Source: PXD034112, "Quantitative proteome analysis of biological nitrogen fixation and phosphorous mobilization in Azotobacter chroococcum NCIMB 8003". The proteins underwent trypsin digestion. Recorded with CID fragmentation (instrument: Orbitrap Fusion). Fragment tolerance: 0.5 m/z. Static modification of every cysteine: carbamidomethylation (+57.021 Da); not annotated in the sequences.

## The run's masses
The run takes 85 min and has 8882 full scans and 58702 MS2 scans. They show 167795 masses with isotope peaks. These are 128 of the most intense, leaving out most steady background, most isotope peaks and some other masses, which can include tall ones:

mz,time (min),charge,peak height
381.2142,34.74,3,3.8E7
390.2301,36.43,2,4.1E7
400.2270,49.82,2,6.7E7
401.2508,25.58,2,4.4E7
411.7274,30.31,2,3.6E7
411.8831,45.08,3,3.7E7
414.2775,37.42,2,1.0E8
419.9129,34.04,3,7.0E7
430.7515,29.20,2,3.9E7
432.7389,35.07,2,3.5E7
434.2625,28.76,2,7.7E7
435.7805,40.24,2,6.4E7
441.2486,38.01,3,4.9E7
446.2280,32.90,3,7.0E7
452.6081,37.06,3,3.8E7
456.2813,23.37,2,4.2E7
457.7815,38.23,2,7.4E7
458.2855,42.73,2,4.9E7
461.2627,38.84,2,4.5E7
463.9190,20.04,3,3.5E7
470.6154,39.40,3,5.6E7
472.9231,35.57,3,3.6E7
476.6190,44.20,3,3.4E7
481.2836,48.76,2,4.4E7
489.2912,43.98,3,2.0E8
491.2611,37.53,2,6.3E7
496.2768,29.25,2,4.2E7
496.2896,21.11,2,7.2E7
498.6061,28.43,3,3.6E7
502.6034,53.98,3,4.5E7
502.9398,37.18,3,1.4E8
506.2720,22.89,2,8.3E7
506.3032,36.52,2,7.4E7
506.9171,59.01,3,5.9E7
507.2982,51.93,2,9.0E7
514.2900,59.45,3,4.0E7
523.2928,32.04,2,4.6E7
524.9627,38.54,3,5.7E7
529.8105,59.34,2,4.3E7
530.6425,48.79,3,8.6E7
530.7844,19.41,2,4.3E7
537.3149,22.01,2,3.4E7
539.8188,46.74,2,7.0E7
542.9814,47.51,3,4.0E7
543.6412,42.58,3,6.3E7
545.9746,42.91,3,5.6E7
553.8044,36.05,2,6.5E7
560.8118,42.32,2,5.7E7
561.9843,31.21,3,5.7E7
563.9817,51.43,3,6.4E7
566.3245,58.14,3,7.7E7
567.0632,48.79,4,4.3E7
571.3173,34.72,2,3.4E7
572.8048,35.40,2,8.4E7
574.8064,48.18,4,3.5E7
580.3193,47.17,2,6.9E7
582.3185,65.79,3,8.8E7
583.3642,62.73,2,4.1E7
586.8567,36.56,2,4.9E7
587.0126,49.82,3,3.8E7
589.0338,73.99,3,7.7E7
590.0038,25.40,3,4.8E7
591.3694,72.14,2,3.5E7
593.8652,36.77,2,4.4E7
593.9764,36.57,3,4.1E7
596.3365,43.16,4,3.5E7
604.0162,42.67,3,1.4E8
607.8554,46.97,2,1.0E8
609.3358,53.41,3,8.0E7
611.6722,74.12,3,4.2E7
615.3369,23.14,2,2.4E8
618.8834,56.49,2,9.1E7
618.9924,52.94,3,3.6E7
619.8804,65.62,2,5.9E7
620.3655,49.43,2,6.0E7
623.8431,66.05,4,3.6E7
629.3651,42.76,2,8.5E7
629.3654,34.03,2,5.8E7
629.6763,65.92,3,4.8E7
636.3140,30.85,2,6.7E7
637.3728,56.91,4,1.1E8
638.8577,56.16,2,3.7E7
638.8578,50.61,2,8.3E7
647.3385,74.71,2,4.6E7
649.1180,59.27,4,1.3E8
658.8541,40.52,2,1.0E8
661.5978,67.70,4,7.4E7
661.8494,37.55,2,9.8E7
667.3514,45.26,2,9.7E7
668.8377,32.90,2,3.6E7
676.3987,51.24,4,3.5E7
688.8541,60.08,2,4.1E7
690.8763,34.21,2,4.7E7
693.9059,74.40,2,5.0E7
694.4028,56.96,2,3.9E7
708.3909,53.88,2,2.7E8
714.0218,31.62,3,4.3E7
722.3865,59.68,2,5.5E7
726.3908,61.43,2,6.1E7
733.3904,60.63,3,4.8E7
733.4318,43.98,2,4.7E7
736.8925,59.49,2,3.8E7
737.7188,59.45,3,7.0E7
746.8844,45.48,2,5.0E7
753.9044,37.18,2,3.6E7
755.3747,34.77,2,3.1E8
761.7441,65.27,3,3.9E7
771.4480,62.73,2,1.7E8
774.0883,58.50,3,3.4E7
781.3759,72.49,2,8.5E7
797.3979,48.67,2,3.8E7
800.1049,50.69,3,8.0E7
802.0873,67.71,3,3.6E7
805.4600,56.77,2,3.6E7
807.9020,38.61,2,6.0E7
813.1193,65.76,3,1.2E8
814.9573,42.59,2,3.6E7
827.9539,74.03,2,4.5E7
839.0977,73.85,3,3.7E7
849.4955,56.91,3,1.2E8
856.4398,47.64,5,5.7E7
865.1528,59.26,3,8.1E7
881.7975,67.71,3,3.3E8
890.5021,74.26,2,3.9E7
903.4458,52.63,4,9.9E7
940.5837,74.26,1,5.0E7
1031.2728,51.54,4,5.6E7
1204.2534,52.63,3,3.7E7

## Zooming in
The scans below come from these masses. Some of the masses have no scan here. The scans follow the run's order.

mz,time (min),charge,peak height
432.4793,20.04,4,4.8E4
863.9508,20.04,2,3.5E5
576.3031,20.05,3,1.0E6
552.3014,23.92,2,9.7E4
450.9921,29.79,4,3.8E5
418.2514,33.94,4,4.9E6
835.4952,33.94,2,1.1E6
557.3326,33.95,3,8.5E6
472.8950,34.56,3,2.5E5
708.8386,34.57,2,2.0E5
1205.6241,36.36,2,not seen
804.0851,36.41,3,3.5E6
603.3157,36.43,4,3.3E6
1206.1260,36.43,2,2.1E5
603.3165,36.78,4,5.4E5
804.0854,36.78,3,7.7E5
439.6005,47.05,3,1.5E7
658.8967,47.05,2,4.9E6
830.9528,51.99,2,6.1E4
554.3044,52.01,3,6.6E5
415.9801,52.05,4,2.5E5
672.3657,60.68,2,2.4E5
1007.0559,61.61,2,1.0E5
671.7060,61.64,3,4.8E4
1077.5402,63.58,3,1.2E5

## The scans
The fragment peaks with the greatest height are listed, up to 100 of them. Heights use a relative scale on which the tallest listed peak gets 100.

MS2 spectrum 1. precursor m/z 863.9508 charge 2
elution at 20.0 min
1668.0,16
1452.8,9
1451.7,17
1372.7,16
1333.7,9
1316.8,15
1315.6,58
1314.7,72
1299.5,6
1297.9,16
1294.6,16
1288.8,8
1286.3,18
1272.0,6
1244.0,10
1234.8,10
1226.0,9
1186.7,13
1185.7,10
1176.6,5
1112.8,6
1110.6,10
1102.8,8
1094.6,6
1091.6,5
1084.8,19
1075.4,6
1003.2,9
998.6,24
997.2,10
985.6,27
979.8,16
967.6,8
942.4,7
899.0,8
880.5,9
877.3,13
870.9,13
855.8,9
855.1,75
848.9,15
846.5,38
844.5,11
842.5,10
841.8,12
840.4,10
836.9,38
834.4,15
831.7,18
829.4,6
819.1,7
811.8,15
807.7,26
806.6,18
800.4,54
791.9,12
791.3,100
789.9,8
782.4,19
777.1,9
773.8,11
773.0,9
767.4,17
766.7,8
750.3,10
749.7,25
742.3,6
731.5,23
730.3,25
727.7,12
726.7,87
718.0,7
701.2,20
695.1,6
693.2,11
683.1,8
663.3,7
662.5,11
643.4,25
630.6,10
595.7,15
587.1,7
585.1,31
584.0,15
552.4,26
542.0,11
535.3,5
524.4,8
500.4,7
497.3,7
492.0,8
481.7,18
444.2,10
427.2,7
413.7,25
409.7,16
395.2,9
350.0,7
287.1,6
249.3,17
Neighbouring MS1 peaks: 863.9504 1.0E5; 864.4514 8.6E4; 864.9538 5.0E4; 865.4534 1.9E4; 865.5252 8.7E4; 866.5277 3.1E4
Assigned peaks: 395.2 y3-H2O+ | 535.3 b5-NH3+ | 552.4 b5+ | 643.4 y5+ | 726.7 b14++ | 730.3 y6+ | 750.3 y14++ | 791.3 b15++ | 829.4 y7+ | 855.1 parent-H2O++ | 880.5 b9-H2O+ | 985.6 y9-H2O+ | 1084.8 b11+ | 1185.7 b12+ | 1314.7 b13+ | 1315.6 b13+ isotope | 1451.7 b14+ | 1452.8 b14+ isotope
Putative peptide: RAQPVATSSVSTEHEK, probability 99%

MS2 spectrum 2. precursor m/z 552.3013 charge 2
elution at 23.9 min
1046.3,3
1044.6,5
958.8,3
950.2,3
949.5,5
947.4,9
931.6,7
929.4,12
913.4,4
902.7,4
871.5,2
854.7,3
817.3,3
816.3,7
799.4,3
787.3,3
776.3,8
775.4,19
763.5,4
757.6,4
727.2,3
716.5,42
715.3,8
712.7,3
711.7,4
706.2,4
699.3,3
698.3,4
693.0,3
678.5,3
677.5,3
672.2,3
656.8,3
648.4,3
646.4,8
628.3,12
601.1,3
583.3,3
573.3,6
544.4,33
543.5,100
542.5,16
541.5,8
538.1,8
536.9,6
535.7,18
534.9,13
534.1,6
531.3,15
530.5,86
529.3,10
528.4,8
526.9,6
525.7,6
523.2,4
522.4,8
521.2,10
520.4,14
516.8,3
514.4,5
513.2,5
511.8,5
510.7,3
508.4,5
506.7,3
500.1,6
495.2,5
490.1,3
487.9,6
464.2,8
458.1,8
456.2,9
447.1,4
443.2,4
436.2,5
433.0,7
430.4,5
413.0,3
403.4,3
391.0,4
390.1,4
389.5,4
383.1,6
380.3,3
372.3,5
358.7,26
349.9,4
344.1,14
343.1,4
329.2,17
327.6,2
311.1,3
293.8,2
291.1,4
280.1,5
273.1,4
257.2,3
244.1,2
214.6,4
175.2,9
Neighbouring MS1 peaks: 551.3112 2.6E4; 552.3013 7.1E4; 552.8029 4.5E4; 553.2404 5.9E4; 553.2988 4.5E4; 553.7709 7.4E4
Assigned peaks: 175.2 y1+ | 311.1 b3-H2O+ | 329.2 b3+ | 458.1 b4+ | 543.5 parent-H2O++ | 628.3 y6-H2O+ | 646.4 y6+ | 698.3 b7-NH3+ | 715.3 b7+ | 775.4 y7+ | 776.3 y7+ isotope | 816.3 b8+ | 817.3 b8+ isotope | 929.4 b9+ | 947.4 y9+
Putative peptide: RGDEGTVTLR, probability 85%

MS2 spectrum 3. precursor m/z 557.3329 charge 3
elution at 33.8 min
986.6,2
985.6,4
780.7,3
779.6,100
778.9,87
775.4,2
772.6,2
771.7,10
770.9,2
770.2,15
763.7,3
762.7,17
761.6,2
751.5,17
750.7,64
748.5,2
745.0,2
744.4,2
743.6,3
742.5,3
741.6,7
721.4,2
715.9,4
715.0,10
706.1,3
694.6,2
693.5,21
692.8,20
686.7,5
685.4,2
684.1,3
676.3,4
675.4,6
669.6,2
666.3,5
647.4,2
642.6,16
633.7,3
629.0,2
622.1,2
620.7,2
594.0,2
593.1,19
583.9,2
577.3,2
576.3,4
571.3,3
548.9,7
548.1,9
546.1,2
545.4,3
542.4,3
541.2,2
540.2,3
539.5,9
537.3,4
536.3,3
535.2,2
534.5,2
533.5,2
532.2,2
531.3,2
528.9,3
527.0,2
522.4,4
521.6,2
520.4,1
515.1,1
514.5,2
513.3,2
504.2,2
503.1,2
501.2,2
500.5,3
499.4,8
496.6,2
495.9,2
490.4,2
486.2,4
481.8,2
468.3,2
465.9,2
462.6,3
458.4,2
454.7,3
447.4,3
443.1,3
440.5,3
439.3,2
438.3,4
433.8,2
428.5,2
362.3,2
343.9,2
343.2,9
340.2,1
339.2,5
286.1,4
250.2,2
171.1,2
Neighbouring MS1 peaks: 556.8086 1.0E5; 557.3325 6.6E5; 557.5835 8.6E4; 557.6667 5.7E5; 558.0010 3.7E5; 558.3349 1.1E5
Assigned peaks: 286.1 b3+ | 343.2 y6++ | 486.2 b5+ | 542.4 y9++ | 593.1 y10++ | 642.6 y11++ | 685.4 y6+ | 692.8 y12++ | 750.7 y13++ | 762.7 b14++ | 770.2 y14-H2O++ | 778.9 y14++ | 985.6 b9+ | 986.6 b9+ isotope
Putative peptide: IGDTVTIRETRPLAK, probability 99%

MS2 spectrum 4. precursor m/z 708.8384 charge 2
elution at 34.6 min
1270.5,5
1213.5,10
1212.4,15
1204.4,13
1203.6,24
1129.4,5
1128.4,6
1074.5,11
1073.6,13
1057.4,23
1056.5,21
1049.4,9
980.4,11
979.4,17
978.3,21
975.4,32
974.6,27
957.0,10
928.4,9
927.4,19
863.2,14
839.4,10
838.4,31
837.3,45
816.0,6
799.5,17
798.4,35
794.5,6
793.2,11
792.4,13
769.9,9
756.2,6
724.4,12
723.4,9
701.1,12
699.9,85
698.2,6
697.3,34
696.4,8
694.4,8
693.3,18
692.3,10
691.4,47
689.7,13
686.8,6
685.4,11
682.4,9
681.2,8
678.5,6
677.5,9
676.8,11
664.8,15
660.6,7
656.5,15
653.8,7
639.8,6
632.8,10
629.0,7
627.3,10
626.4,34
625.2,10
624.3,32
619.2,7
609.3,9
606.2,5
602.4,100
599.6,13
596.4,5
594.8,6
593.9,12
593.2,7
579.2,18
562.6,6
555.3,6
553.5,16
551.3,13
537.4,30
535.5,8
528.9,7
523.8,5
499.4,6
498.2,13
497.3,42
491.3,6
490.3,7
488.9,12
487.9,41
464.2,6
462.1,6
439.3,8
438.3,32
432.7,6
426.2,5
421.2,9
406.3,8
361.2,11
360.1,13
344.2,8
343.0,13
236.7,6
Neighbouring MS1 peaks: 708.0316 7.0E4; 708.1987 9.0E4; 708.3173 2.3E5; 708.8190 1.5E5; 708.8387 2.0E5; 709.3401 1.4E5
Assigned peaks: 360.1 y3+ | 361.2 b3+ | 464.2 y8++ | 490.3 b4+ | 497.3 y4+ | 498.2 y4+ isotope | 528.9 y9++ | 602.4 y10++ | 609.3 y5-NH3+ | 619.2 b5+ | 626.4 y5+ | 627.3 y5+ isotope | 697.3 y6+ | 698.2 y6+ isotope | 699.9 parent-H2O++ | 798.4 y7+ | 799.5 y7+ isotope | 927.4 y8+ | 928.4 y8+ isotope | 1056.5 y9+ | 1057.4 b9+ | 1128.4 b10+ | 1129.4 b10+ isotope | 1203.6 y10+ | 1204.4 y10+ isotope
Putative peptide: NVFEETAEHANR, probability 99%

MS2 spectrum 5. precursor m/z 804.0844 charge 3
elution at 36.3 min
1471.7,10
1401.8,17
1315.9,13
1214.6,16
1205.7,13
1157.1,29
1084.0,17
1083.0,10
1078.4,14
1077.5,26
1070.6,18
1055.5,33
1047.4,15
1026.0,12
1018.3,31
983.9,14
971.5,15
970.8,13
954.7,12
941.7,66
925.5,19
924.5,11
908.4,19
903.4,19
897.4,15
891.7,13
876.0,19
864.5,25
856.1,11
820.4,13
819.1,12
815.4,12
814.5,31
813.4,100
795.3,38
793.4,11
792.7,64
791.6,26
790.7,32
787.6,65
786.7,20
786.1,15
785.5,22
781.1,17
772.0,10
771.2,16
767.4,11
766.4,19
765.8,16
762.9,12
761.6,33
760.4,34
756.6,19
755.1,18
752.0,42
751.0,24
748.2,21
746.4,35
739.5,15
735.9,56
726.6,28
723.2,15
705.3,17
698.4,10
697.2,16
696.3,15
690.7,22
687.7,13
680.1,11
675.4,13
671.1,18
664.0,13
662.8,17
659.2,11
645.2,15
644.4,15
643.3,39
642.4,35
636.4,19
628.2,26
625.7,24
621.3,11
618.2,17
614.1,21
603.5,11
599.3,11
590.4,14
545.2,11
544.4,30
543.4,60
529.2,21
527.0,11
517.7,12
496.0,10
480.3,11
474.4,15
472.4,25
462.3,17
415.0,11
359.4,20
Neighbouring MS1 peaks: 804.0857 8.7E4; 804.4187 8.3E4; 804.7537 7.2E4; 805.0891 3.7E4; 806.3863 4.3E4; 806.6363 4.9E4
Assigned peaks: 359.4 y3+ | 472.4 y4+ | 529.2 b5+ | 543.4 y5+ | 628.2 b12++ or y18+++ | 642.4 y6+ | 643.3 b6+ | 644.4 b6+ isotope | 746.4 b22+++ | 752.0 y15++ | 756.6 y7+ | 813.4 y8+ | 814.5 y8+ isotope | 908.4 b8+ | 941.7 y9+ or y18++ | 1055.5 y20++ | 1083.0 b21++ | 1401.8 y14+
Putative peptide: DGKLDNQHTSTGSQQGNVALLAR, probability 99%

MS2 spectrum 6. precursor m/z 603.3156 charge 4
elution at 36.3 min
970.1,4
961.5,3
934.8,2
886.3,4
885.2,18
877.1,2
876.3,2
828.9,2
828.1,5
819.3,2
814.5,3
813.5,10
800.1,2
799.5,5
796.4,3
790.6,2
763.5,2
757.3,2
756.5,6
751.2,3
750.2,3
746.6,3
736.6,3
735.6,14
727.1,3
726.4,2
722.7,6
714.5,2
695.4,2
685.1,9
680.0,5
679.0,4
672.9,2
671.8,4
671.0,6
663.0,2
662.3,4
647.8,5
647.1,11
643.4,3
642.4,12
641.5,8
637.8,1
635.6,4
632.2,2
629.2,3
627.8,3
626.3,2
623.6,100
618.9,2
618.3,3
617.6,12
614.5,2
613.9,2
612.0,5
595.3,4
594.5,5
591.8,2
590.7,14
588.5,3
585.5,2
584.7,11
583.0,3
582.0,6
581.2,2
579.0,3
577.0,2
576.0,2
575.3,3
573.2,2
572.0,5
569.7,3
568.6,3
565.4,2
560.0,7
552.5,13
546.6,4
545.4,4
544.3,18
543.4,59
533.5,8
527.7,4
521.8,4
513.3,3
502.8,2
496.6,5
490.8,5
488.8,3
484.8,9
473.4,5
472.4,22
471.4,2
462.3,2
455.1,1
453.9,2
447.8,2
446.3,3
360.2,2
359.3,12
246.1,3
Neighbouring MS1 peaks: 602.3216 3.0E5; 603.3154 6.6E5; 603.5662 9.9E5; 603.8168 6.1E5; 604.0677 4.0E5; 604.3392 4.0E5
Same neutral mass as scan 5, in a different charge state and at about the same time. Shared peaks include scan 5's y3+, y4+, y5+, y6+, y7+ and y8+.
Assigned peaks: 246.1 y2+ | 359.3 y3+ | 360.2 y3+ isotope | 472.4 y4+ | 473.4 y4+ isotope | 543.4 y5+ | 544.3 y5+ isotope | 552.5 b16+++ | 623.6 b18+++ | 642.4 y6+ | 647.1 b19+++ | 735.6 b14++ | 756.5 y7+ | 757.3 y7+ isotope | 813.5 y8+ | 814.5 y8+ isotope | 885.2 b17++
Putative peptide: DGKLDNQHTSTGSQQGNVALLAR, probability 99%

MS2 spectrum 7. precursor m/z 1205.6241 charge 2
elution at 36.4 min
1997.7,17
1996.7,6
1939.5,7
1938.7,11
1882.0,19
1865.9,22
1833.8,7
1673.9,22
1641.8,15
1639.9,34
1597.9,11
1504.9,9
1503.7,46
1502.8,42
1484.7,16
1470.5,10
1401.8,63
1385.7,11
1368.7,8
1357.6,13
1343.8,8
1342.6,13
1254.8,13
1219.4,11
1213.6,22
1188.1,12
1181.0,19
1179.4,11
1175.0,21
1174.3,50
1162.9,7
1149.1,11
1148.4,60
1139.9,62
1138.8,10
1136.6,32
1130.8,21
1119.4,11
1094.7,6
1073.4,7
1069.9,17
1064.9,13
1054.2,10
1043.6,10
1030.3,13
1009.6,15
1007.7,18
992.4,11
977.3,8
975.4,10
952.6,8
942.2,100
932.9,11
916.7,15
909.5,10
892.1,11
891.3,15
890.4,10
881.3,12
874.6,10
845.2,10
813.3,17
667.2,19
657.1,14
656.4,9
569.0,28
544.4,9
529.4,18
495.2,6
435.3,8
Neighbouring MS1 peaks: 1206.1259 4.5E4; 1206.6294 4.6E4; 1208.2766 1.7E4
Same neutral mass as scan 5, at another charge and at about the same time. Shared peaks include scan 5's b5+, y8+ and y14+.
Assigned peaks: 529.4 b5+ | 813.3 y8+ | 890.4 b8-H2O+ | 891.3 b8-NH3+ | 992.4 b9-NH3+ | 1009.6 b9+ | 1069.9 y10+ | 1148.4 y22++ | 1213.6 y12+ | 1254.8 b12+ | 1401.8 y14+ | 1502.8 y15+ | 1503.7 y15+ isotope | 1597.9 b15+ | 1639.9 y16+ | 1882.0 y18+ | 1938.7 b19+ | 1939.5 b19+ isotope
Putative peptide: DGKLDNQHTSTGSQQGNVALLAR, probability 99%

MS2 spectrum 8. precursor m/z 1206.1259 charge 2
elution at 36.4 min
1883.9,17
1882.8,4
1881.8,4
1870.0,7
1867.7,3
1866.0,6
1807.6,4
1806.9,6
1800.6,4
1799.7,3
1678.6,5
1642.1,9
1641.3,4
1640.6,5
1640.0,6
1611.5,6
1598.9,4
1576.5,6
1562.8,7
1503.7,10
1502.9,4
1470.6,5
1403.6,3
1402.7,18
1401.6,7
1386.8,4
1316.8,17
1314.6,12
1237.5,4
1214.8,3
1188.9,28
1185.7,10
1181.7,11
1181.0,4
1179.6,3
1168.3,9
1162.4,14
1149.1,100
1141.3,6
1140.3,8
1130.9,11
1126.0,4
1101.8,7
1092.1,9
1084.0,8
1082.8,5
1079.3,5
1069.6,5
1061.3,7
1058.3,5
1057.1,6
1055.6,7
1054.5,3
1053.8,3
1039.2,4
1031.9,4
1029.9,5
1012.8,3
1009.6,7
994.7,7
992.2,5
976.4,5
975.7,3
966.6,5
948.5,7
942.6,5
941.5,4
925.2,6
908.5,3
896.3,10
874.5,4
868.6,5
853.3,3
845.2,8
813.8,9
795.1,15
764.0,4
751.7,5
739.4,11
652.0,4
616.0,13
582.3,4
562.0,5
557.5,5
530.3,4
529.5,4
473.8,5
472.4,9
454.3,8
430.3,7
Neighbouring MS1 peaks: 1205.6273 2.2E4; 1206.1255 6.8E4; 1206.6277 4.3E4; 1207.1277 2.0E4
Assigned peaks: 454.3 y4-H2O+ | 472.4 y4+ | 529.5 b5+ | 739.4 y7-NH3+ | 813.8 y8+ | 908.5 b8+ | 1009.6 b9+ | 1055.6 y20++ | 1069.6 y10+ | 1179.6 b11-H2O+ | 1237.5 b12-NH3+ | 1314.6 y13+ | 1502.9 y15+ | 1640.0 y16+
Putative peptide: DGKLDNQHTSTGSQQGNVALLAR with an M+1 precursor, probability 90%

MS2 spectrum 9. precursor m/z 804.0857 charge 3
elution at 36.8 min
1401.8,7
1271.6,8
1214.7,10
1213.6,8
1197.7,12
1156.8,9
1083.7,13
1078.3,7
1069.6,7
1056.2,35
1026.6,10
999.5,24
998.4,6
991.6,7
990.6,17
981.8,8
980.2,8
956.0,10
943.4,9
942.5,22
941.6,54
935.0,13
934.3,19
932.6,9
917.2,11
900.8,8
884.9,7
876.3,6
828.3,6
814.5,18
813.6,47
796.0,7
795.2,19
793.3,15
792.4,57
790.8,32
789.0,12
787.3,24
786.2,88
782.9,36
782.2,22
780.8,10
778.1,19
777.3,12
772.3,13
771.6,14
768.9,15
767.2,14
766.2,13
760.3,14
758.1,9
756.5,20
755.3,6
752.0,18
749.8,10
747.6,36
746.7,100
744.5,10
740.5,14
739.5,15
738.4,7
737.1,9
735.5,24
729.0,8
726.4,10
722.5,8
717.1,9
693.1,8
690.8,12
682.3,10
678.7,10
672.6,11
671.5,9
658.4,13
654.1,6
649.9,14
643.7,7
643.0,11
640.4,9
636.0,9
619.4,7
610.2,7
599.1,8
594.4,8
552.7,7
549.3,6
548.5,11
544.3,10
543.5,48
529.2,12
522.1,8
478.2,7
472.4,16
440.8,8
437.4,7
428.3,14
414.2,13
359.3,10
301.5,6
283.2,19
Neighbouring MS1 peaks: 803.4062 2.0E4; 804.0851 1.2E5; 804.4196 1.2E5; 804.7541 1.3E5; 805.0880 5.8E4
The same neutral mass as scan 7, at another charge and at about the same time. The peaks in common include scan 7's b5+, y8+, y10+, y12+ and y14+.
Assigned peaks: 283.2 b3-H2O+ | 359.3 y3+ | 414.2 b4+ | 472.4 y4+ | 529.2 b5+ | 543.5 y5+ | 544.3 y5+ isotope | 671.5 b13++ | 726.4 b14-H2O++ | 735.5 b14++ | 738.4 y7-H2O+ | 739.5 y7-NH3+ | 752.0 y15++ | 756.5 y7+ | 771.6 b7+ | 813.6 y8+ | 814.5 y8+ isotope | 941.6 y9+ | 942.5 y9+ isotope | 1026.6 b20++ | 1069.6 y10+ | 1156.8 y11+ | 1197.7 b11+ | 1213.6 y12+ | 1401.8 y14+
Putative peptide: DGKLDNQHTSTGSQQGNVALLAR, probability 99%

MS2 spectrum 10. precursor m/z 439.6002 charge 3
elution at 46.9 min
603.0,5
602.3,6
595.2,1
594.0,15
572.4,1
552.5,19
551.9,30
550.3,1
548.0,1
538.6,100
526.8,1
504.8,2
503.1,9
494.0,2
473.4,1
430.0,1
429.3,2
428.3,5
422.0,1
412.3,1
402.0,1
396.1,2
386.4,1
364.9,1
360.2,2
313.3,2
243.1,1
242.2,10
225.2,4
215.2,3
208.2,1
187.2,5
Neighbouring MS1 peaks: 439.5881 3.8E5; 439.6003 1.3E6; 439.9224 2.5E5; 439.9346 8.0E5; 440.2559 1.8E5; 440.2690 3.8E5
Assigned peaks: 225.2 b2-NH3+ | 242.2 b2+ | 503.1 y9++ | 538.6 y10++ | 602.3 y11++
Putative peptide: LQAFEGVVIGKR, probability 99%

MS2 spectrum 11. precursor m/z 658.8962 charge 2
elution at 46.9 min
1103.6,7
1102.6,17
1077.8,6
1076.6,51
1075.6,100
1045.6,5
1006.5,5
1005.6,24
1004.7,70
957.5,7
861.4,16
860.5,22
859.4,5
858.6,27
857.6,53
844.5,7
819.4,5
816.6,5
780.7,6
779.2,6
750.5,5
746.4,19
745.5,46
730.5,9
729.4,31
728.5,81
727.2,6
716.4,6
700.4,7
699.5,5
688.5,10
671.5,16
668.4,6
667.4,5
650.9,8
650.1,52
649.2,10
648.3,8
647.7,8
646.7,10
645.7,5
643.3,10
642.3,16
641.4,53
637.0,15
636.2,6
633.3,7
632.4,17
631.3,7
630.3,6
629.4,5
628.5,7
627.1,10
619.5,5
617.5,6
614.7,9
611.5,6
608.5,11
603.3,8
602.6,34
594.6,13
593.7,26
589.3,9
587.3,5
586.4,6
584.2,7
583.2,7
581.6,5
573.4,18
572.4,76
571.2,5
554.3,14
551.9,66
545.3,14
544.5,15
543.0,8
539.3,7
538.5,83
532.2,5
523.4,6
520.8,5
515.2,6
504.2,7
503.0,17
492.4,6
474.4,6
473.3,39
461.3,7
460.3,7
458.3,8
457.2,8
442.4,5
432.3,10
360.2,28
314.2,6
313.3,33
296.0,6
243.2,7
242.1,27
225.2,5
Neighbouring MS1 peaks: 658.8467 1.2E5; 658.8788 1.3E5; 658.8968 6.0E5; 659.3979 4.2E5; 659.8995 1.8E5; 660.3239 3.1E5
Same neutral mass as scan 10, at another charge and at about the same time. The peaks in common include that scan's b2+, y9++, y10++ and y11++.
Assigned peaks: 225.2 b2-NH3+ | 242.1 b2+ | 313.3 b3+ | 360.2 y3+ | 432.3 a4+ | 442.4 b4-H2O+ | 460.3 b4+ | 473.3 y4+ | 474.4 y4+ isotope | 503.0 y9++ | 538.5 y10++ | 571.2 b5-H2O+ | 572.4 y5+ | 573.4 y5+ isotope | 589.3 b5+ | 602.6 y11++ | 650.1 parent-H2O++ | 671.5 y6+ | 728.5 y7+ | 729.4 y7+ isotope | 745.5 b7+ | 746.4 b7+ isotope | 844.5 b8+ | 857.6 y8+ | 858.6 y8+ isotope | 957.5 b9+ | 1004.7 y9+ | 1005.6 y9+ isotope | 1075.6 y10+ | 1076.6 y10+ isotope
Putative peptide: LQAFEGVVIGKR, probability 99%

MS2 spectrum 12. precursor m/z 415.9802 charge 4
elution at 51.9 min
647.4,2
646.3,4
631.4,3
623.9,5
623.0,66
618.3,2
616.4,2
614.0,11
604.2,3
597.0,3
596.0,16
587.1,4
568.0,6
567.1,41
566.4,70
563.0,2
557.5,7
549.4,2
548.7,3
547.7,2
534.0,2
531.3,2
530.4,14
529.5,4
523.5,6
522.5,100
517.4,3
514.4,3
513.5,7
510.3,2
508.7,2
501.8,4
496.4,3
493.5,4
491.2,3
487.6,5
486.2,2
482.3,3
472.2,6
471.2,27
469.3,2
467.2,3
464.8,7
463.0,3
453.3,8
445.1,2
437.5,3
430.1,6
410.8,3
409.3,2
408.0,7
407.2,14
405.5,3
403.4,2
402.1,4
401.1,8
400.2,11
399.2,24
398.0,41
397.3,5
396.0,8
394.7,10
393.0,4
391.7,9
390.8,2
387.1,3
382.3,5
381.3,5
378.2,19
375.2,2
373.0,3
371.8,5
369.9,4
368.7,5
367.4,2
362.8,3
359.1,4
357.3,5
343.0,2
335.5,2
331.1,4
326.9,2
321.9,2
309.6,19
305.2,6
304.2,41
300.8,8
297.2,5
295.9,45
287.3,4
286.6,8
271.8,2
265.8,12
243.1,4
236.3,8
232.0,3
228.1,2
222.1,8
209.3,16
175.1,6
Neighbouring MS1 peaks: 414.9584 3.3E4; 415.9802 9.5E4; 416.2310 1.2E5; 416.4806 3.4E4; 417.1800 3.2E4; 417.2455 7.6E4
Assigned peaks: 209.3 y3++ | 228.1 b2+ | 236.3 b5++ | 265.8 y4++ | 304.2 y2+ | 309.6 b6++ | 378.2 b10+++ | 398.0 y9+++ | 471.2 b5+ | 472.2 b5+ isotope | 522.5 y8++ | 530.4 y4+ | 531.3 y4+ isotope | 566.4 b10++ | 596.0 y9++ | 614.0 b11-H2O++ | 618.3 b6+ | 623.0 b11++
Putative peptide: ARGDAFDRLELLER, probability 99%

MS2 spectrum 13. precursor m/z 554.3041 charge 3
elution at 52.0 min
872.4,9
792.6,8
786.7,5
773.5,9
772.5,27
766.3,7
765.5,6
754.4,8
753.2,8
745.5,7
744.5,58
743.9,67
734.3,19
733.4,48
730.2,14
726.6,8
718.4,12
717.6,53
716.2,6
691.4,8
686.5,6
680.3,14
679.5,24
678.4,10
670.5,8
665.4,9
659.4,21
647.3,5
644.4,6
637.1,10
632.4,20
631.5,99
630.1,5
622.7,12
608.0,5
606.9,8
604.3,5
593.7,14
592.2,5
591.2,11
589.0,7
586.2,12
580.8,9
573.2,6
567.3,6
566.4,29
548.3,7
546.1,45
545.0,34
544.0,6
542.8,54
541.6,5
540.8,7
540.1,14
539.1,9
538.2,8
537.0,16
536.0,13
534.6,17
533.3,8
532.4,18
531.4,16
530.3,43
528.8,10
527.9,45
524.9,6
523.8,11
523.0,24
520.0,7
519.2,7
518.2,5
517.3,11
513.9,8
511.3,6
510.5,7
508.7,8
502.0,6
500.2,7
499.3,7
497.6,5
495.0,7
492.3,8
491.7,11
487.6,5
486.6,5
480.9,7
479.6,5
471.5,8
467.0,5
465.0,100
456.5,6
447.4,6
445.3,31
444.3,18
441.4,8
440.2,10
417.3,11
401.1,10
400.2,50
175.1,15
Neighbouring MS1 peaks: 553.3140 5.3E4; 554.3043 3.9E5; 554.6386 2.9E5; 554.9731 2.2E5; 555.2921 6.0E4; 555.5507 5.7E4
Assigned peaks: 175.1 y1+ | 400.2 b4+ | 401.1 b4+ isotope | 417.3 y3+ | 445.3 b8++ | 465.0 y7++ | 530.3 y4+ | 531.4 y4+ isotope | 566.4 b10++ | 631.5 y10++ | 659.4 y5+ | 670.5 b12-H2O++ | 679.5 b12++ | 717.6 y12++ | 733.4 b7+ | 734.3 b7+ isotope | 743.9 b13++ | 754.4 y6-H2O+ | 772.5 y6+ | 773.5 y6+ isotope
Putative peptide: ARGDAFDRLELLER, probability 99%

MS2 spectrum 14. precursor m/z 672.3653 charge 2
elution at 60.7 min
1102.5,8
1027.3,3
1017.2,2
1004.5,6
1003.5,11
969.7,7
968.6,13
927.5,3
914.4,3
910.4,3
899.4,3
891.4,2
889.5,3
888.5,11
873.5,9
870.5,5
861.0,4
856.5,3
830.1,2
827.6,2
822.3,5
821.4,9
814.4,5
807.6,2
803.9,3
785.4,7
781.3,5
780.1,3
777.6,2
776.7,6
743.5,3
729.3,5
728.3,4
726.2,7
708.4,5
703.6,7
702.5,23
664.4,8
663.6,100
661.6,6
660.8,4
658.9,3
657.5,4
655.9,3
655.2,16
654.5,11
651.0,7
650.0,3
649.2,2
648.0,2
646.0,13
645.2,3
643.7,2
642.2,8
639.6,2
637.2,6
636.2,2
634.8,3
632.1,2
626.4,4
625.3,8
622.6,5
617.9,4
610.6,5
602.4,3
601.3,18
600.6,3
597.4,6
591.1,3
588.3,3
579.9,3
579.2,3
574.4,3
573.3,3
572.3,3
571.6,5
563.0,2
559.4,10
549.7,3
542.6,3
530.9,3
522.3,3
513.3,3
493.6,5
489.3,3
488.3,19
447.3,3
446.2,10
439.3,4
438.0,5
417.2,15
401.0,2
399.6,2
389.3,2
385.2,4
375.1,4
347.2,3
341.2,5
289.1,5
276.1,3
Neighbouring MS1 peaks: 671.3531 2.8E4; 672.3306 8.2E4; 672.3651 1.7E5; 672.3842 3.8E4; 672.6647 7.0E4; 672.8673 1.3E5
Assigned peaks: 289.1 y3+ | 341.2 b3+ | 417.2 y4+ | 439.3 b4-NH3+ | 488.3 y5+ | 489.3 y5+ isotope | 601.3 y6+ | 602.4 y6+ isotope | 625.3 b5-NH3+ | 626.4 b5-NH3+ isotope | 642.2 b5+ | 663.6 parent-H2O++ | 702.5 y7+ | 703.6 y7+ isotope | 856.5 b7+ | 870.5 y8-H2O+ | 888.5 y8+ | 889.5 y8+ isotope | 910.4 b8-NH3+ | 927.5 b8+ | 1003.5 y9+ | 1004.5 y9+ isotope | 1102.5 y10+
Putative peptide: QLVDWTLAQGGR, probability 99%

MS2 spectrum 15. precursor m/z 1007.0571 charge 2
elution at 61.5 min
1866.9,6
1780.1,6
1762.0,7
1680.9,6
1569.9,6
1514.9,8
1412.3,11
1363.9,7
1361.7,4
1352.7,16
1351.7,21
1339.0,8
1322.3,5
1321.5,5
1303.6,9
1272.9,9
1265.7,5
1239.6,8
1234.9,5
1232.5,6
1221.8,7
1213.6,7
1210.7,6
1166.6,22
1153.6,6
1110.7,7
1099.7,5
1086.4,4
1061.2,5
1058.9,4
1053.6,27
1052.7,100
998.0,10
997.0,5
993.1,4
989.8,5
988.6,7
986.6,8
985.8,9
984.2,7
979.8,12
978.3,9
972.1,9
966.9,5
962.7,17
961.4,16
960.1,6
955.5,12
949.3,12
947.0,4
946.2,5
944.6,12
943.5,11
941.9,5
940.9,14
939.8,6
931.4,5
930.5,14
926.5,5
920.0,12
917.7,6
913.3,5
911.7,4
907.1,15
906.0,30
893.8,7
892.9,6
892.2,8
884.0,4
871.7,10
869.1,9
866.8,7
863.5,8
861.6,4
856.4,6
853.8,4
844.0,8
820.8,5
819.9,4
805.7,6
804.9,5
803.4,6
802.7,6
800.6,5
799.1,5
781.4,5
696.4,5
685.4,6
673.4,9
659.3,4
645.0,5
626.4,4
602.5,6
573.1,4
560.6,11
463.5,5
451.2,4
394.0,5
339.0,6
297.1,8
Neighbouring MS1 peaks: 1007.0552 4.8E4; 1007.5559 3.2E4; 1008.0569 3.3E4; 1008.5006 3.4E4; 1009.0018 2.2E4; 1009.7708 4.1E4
Assigned peaks: 673.4 y6+ | 943.5 b10-H2O+ or y19++ | 955.5 y10+ | 961.4 b10+ | 998.0 parent-H2O++ | 1052.7 y11+ | 1053.6 y11+ isotope | 1166.6 y12+ | 1351.7 y14+ | 1352.7 y14+ isotope | 1514.9 y15+ | 1680.9 b18+ | 1762.0 b19-H2O+ | 1866.9 b20+
Putative peptide: GAASVLYGQNPPGGAINLVSK, probability 99%

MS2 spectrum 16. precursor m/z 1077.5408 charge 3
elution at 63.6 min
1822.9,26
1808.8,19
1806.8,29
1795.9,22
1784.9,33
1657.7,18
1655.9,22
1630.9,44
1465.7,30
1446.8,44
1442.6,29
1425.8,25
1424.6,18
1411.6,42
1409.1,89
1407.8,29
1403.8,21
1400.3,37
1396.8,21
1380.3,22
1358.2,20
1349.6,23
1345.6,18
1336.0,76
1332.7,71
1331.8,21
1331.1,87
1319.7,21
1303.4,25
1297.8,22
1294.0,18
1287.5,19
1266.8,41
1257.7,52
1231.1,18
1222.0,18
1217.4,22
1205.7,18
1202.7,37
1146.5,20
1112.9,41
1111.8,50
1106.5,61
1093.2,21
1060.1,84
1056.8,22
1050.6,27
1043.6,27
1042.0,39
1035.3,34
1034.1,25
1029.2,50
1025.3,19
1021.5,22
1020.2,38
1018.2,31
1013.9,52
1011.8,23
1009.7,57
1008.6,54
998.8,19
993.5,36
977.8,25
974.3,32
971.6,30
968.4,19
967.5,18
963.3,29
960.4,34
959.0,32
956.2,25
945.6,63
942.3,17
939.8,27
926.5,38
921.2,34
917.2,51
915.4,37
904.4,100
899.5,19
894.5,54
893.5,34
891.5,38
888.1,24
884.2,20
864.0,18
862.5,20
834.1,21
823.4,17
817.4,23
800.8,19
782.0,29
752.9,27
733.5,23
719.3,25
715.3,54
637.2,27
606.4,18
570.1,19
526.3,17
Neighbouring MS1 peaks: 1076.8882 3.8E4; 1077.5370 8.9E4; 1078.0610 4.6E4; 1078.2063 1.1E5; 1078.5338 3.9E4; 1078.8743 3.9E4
Assigned peaks: no ion series assigned
Putative peptide: none found

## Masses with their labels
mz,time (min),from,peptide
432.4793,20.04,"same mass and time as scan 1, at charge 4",RAQPVATSSVSTEHEK
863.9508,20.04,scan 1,RAQPVATSSVSTEHEK
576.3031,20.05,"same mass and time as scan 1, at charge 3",RAQPVATSSVSTEHEK
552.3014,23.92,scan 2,RGDEGTVTLR
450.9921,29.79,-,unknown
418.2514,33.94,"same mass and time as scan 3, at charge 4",IGDTVTIRETRPLAK
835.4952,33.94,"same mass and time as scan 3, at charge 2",IGDTVTIRETRPLAK
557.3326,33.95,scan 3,IGDTVTIRETRPLAK
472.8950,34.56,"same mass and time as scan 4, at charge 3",NVFEETAEHANR
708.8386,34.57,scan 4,NVFEETAEHANR
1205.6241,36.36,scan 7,DGKLDNQHTSTGSQQGNVALLAR
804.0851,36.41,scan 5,DGKLDNQHTSTGSQQGNVALLAR
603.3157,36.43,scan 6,DGKLDNQHTSTGSQQGNVALLAR
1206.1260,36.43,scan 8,DGKLDNQHTSTGSQQGNVALLAR with an M+1 precursor
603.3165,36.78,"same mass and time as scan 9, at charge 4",DGKLDNQHTSTGSQQGNVALLAR
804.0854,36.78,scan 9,DGKLDNQHTSTGSQQGNVALLAR
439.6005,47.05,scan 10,LQAFEGVVIGKR
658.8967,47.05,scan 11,LQAFEGVVIGKR
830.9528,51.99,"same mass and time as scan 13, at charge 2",ARGDAFDRLELLER
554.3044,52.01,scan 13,ARGDAFDRLELLER
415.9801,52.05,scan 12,ARGDAFDRLELLER
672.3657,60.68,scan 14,QLVDWTLAQGGR
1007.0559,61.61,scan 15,GAASVLYGQNPPGGAINLVSK
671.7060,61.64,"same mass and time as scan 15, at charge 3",GAASVLYGQNPPGGAINLVSK
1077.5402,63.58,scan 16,unknown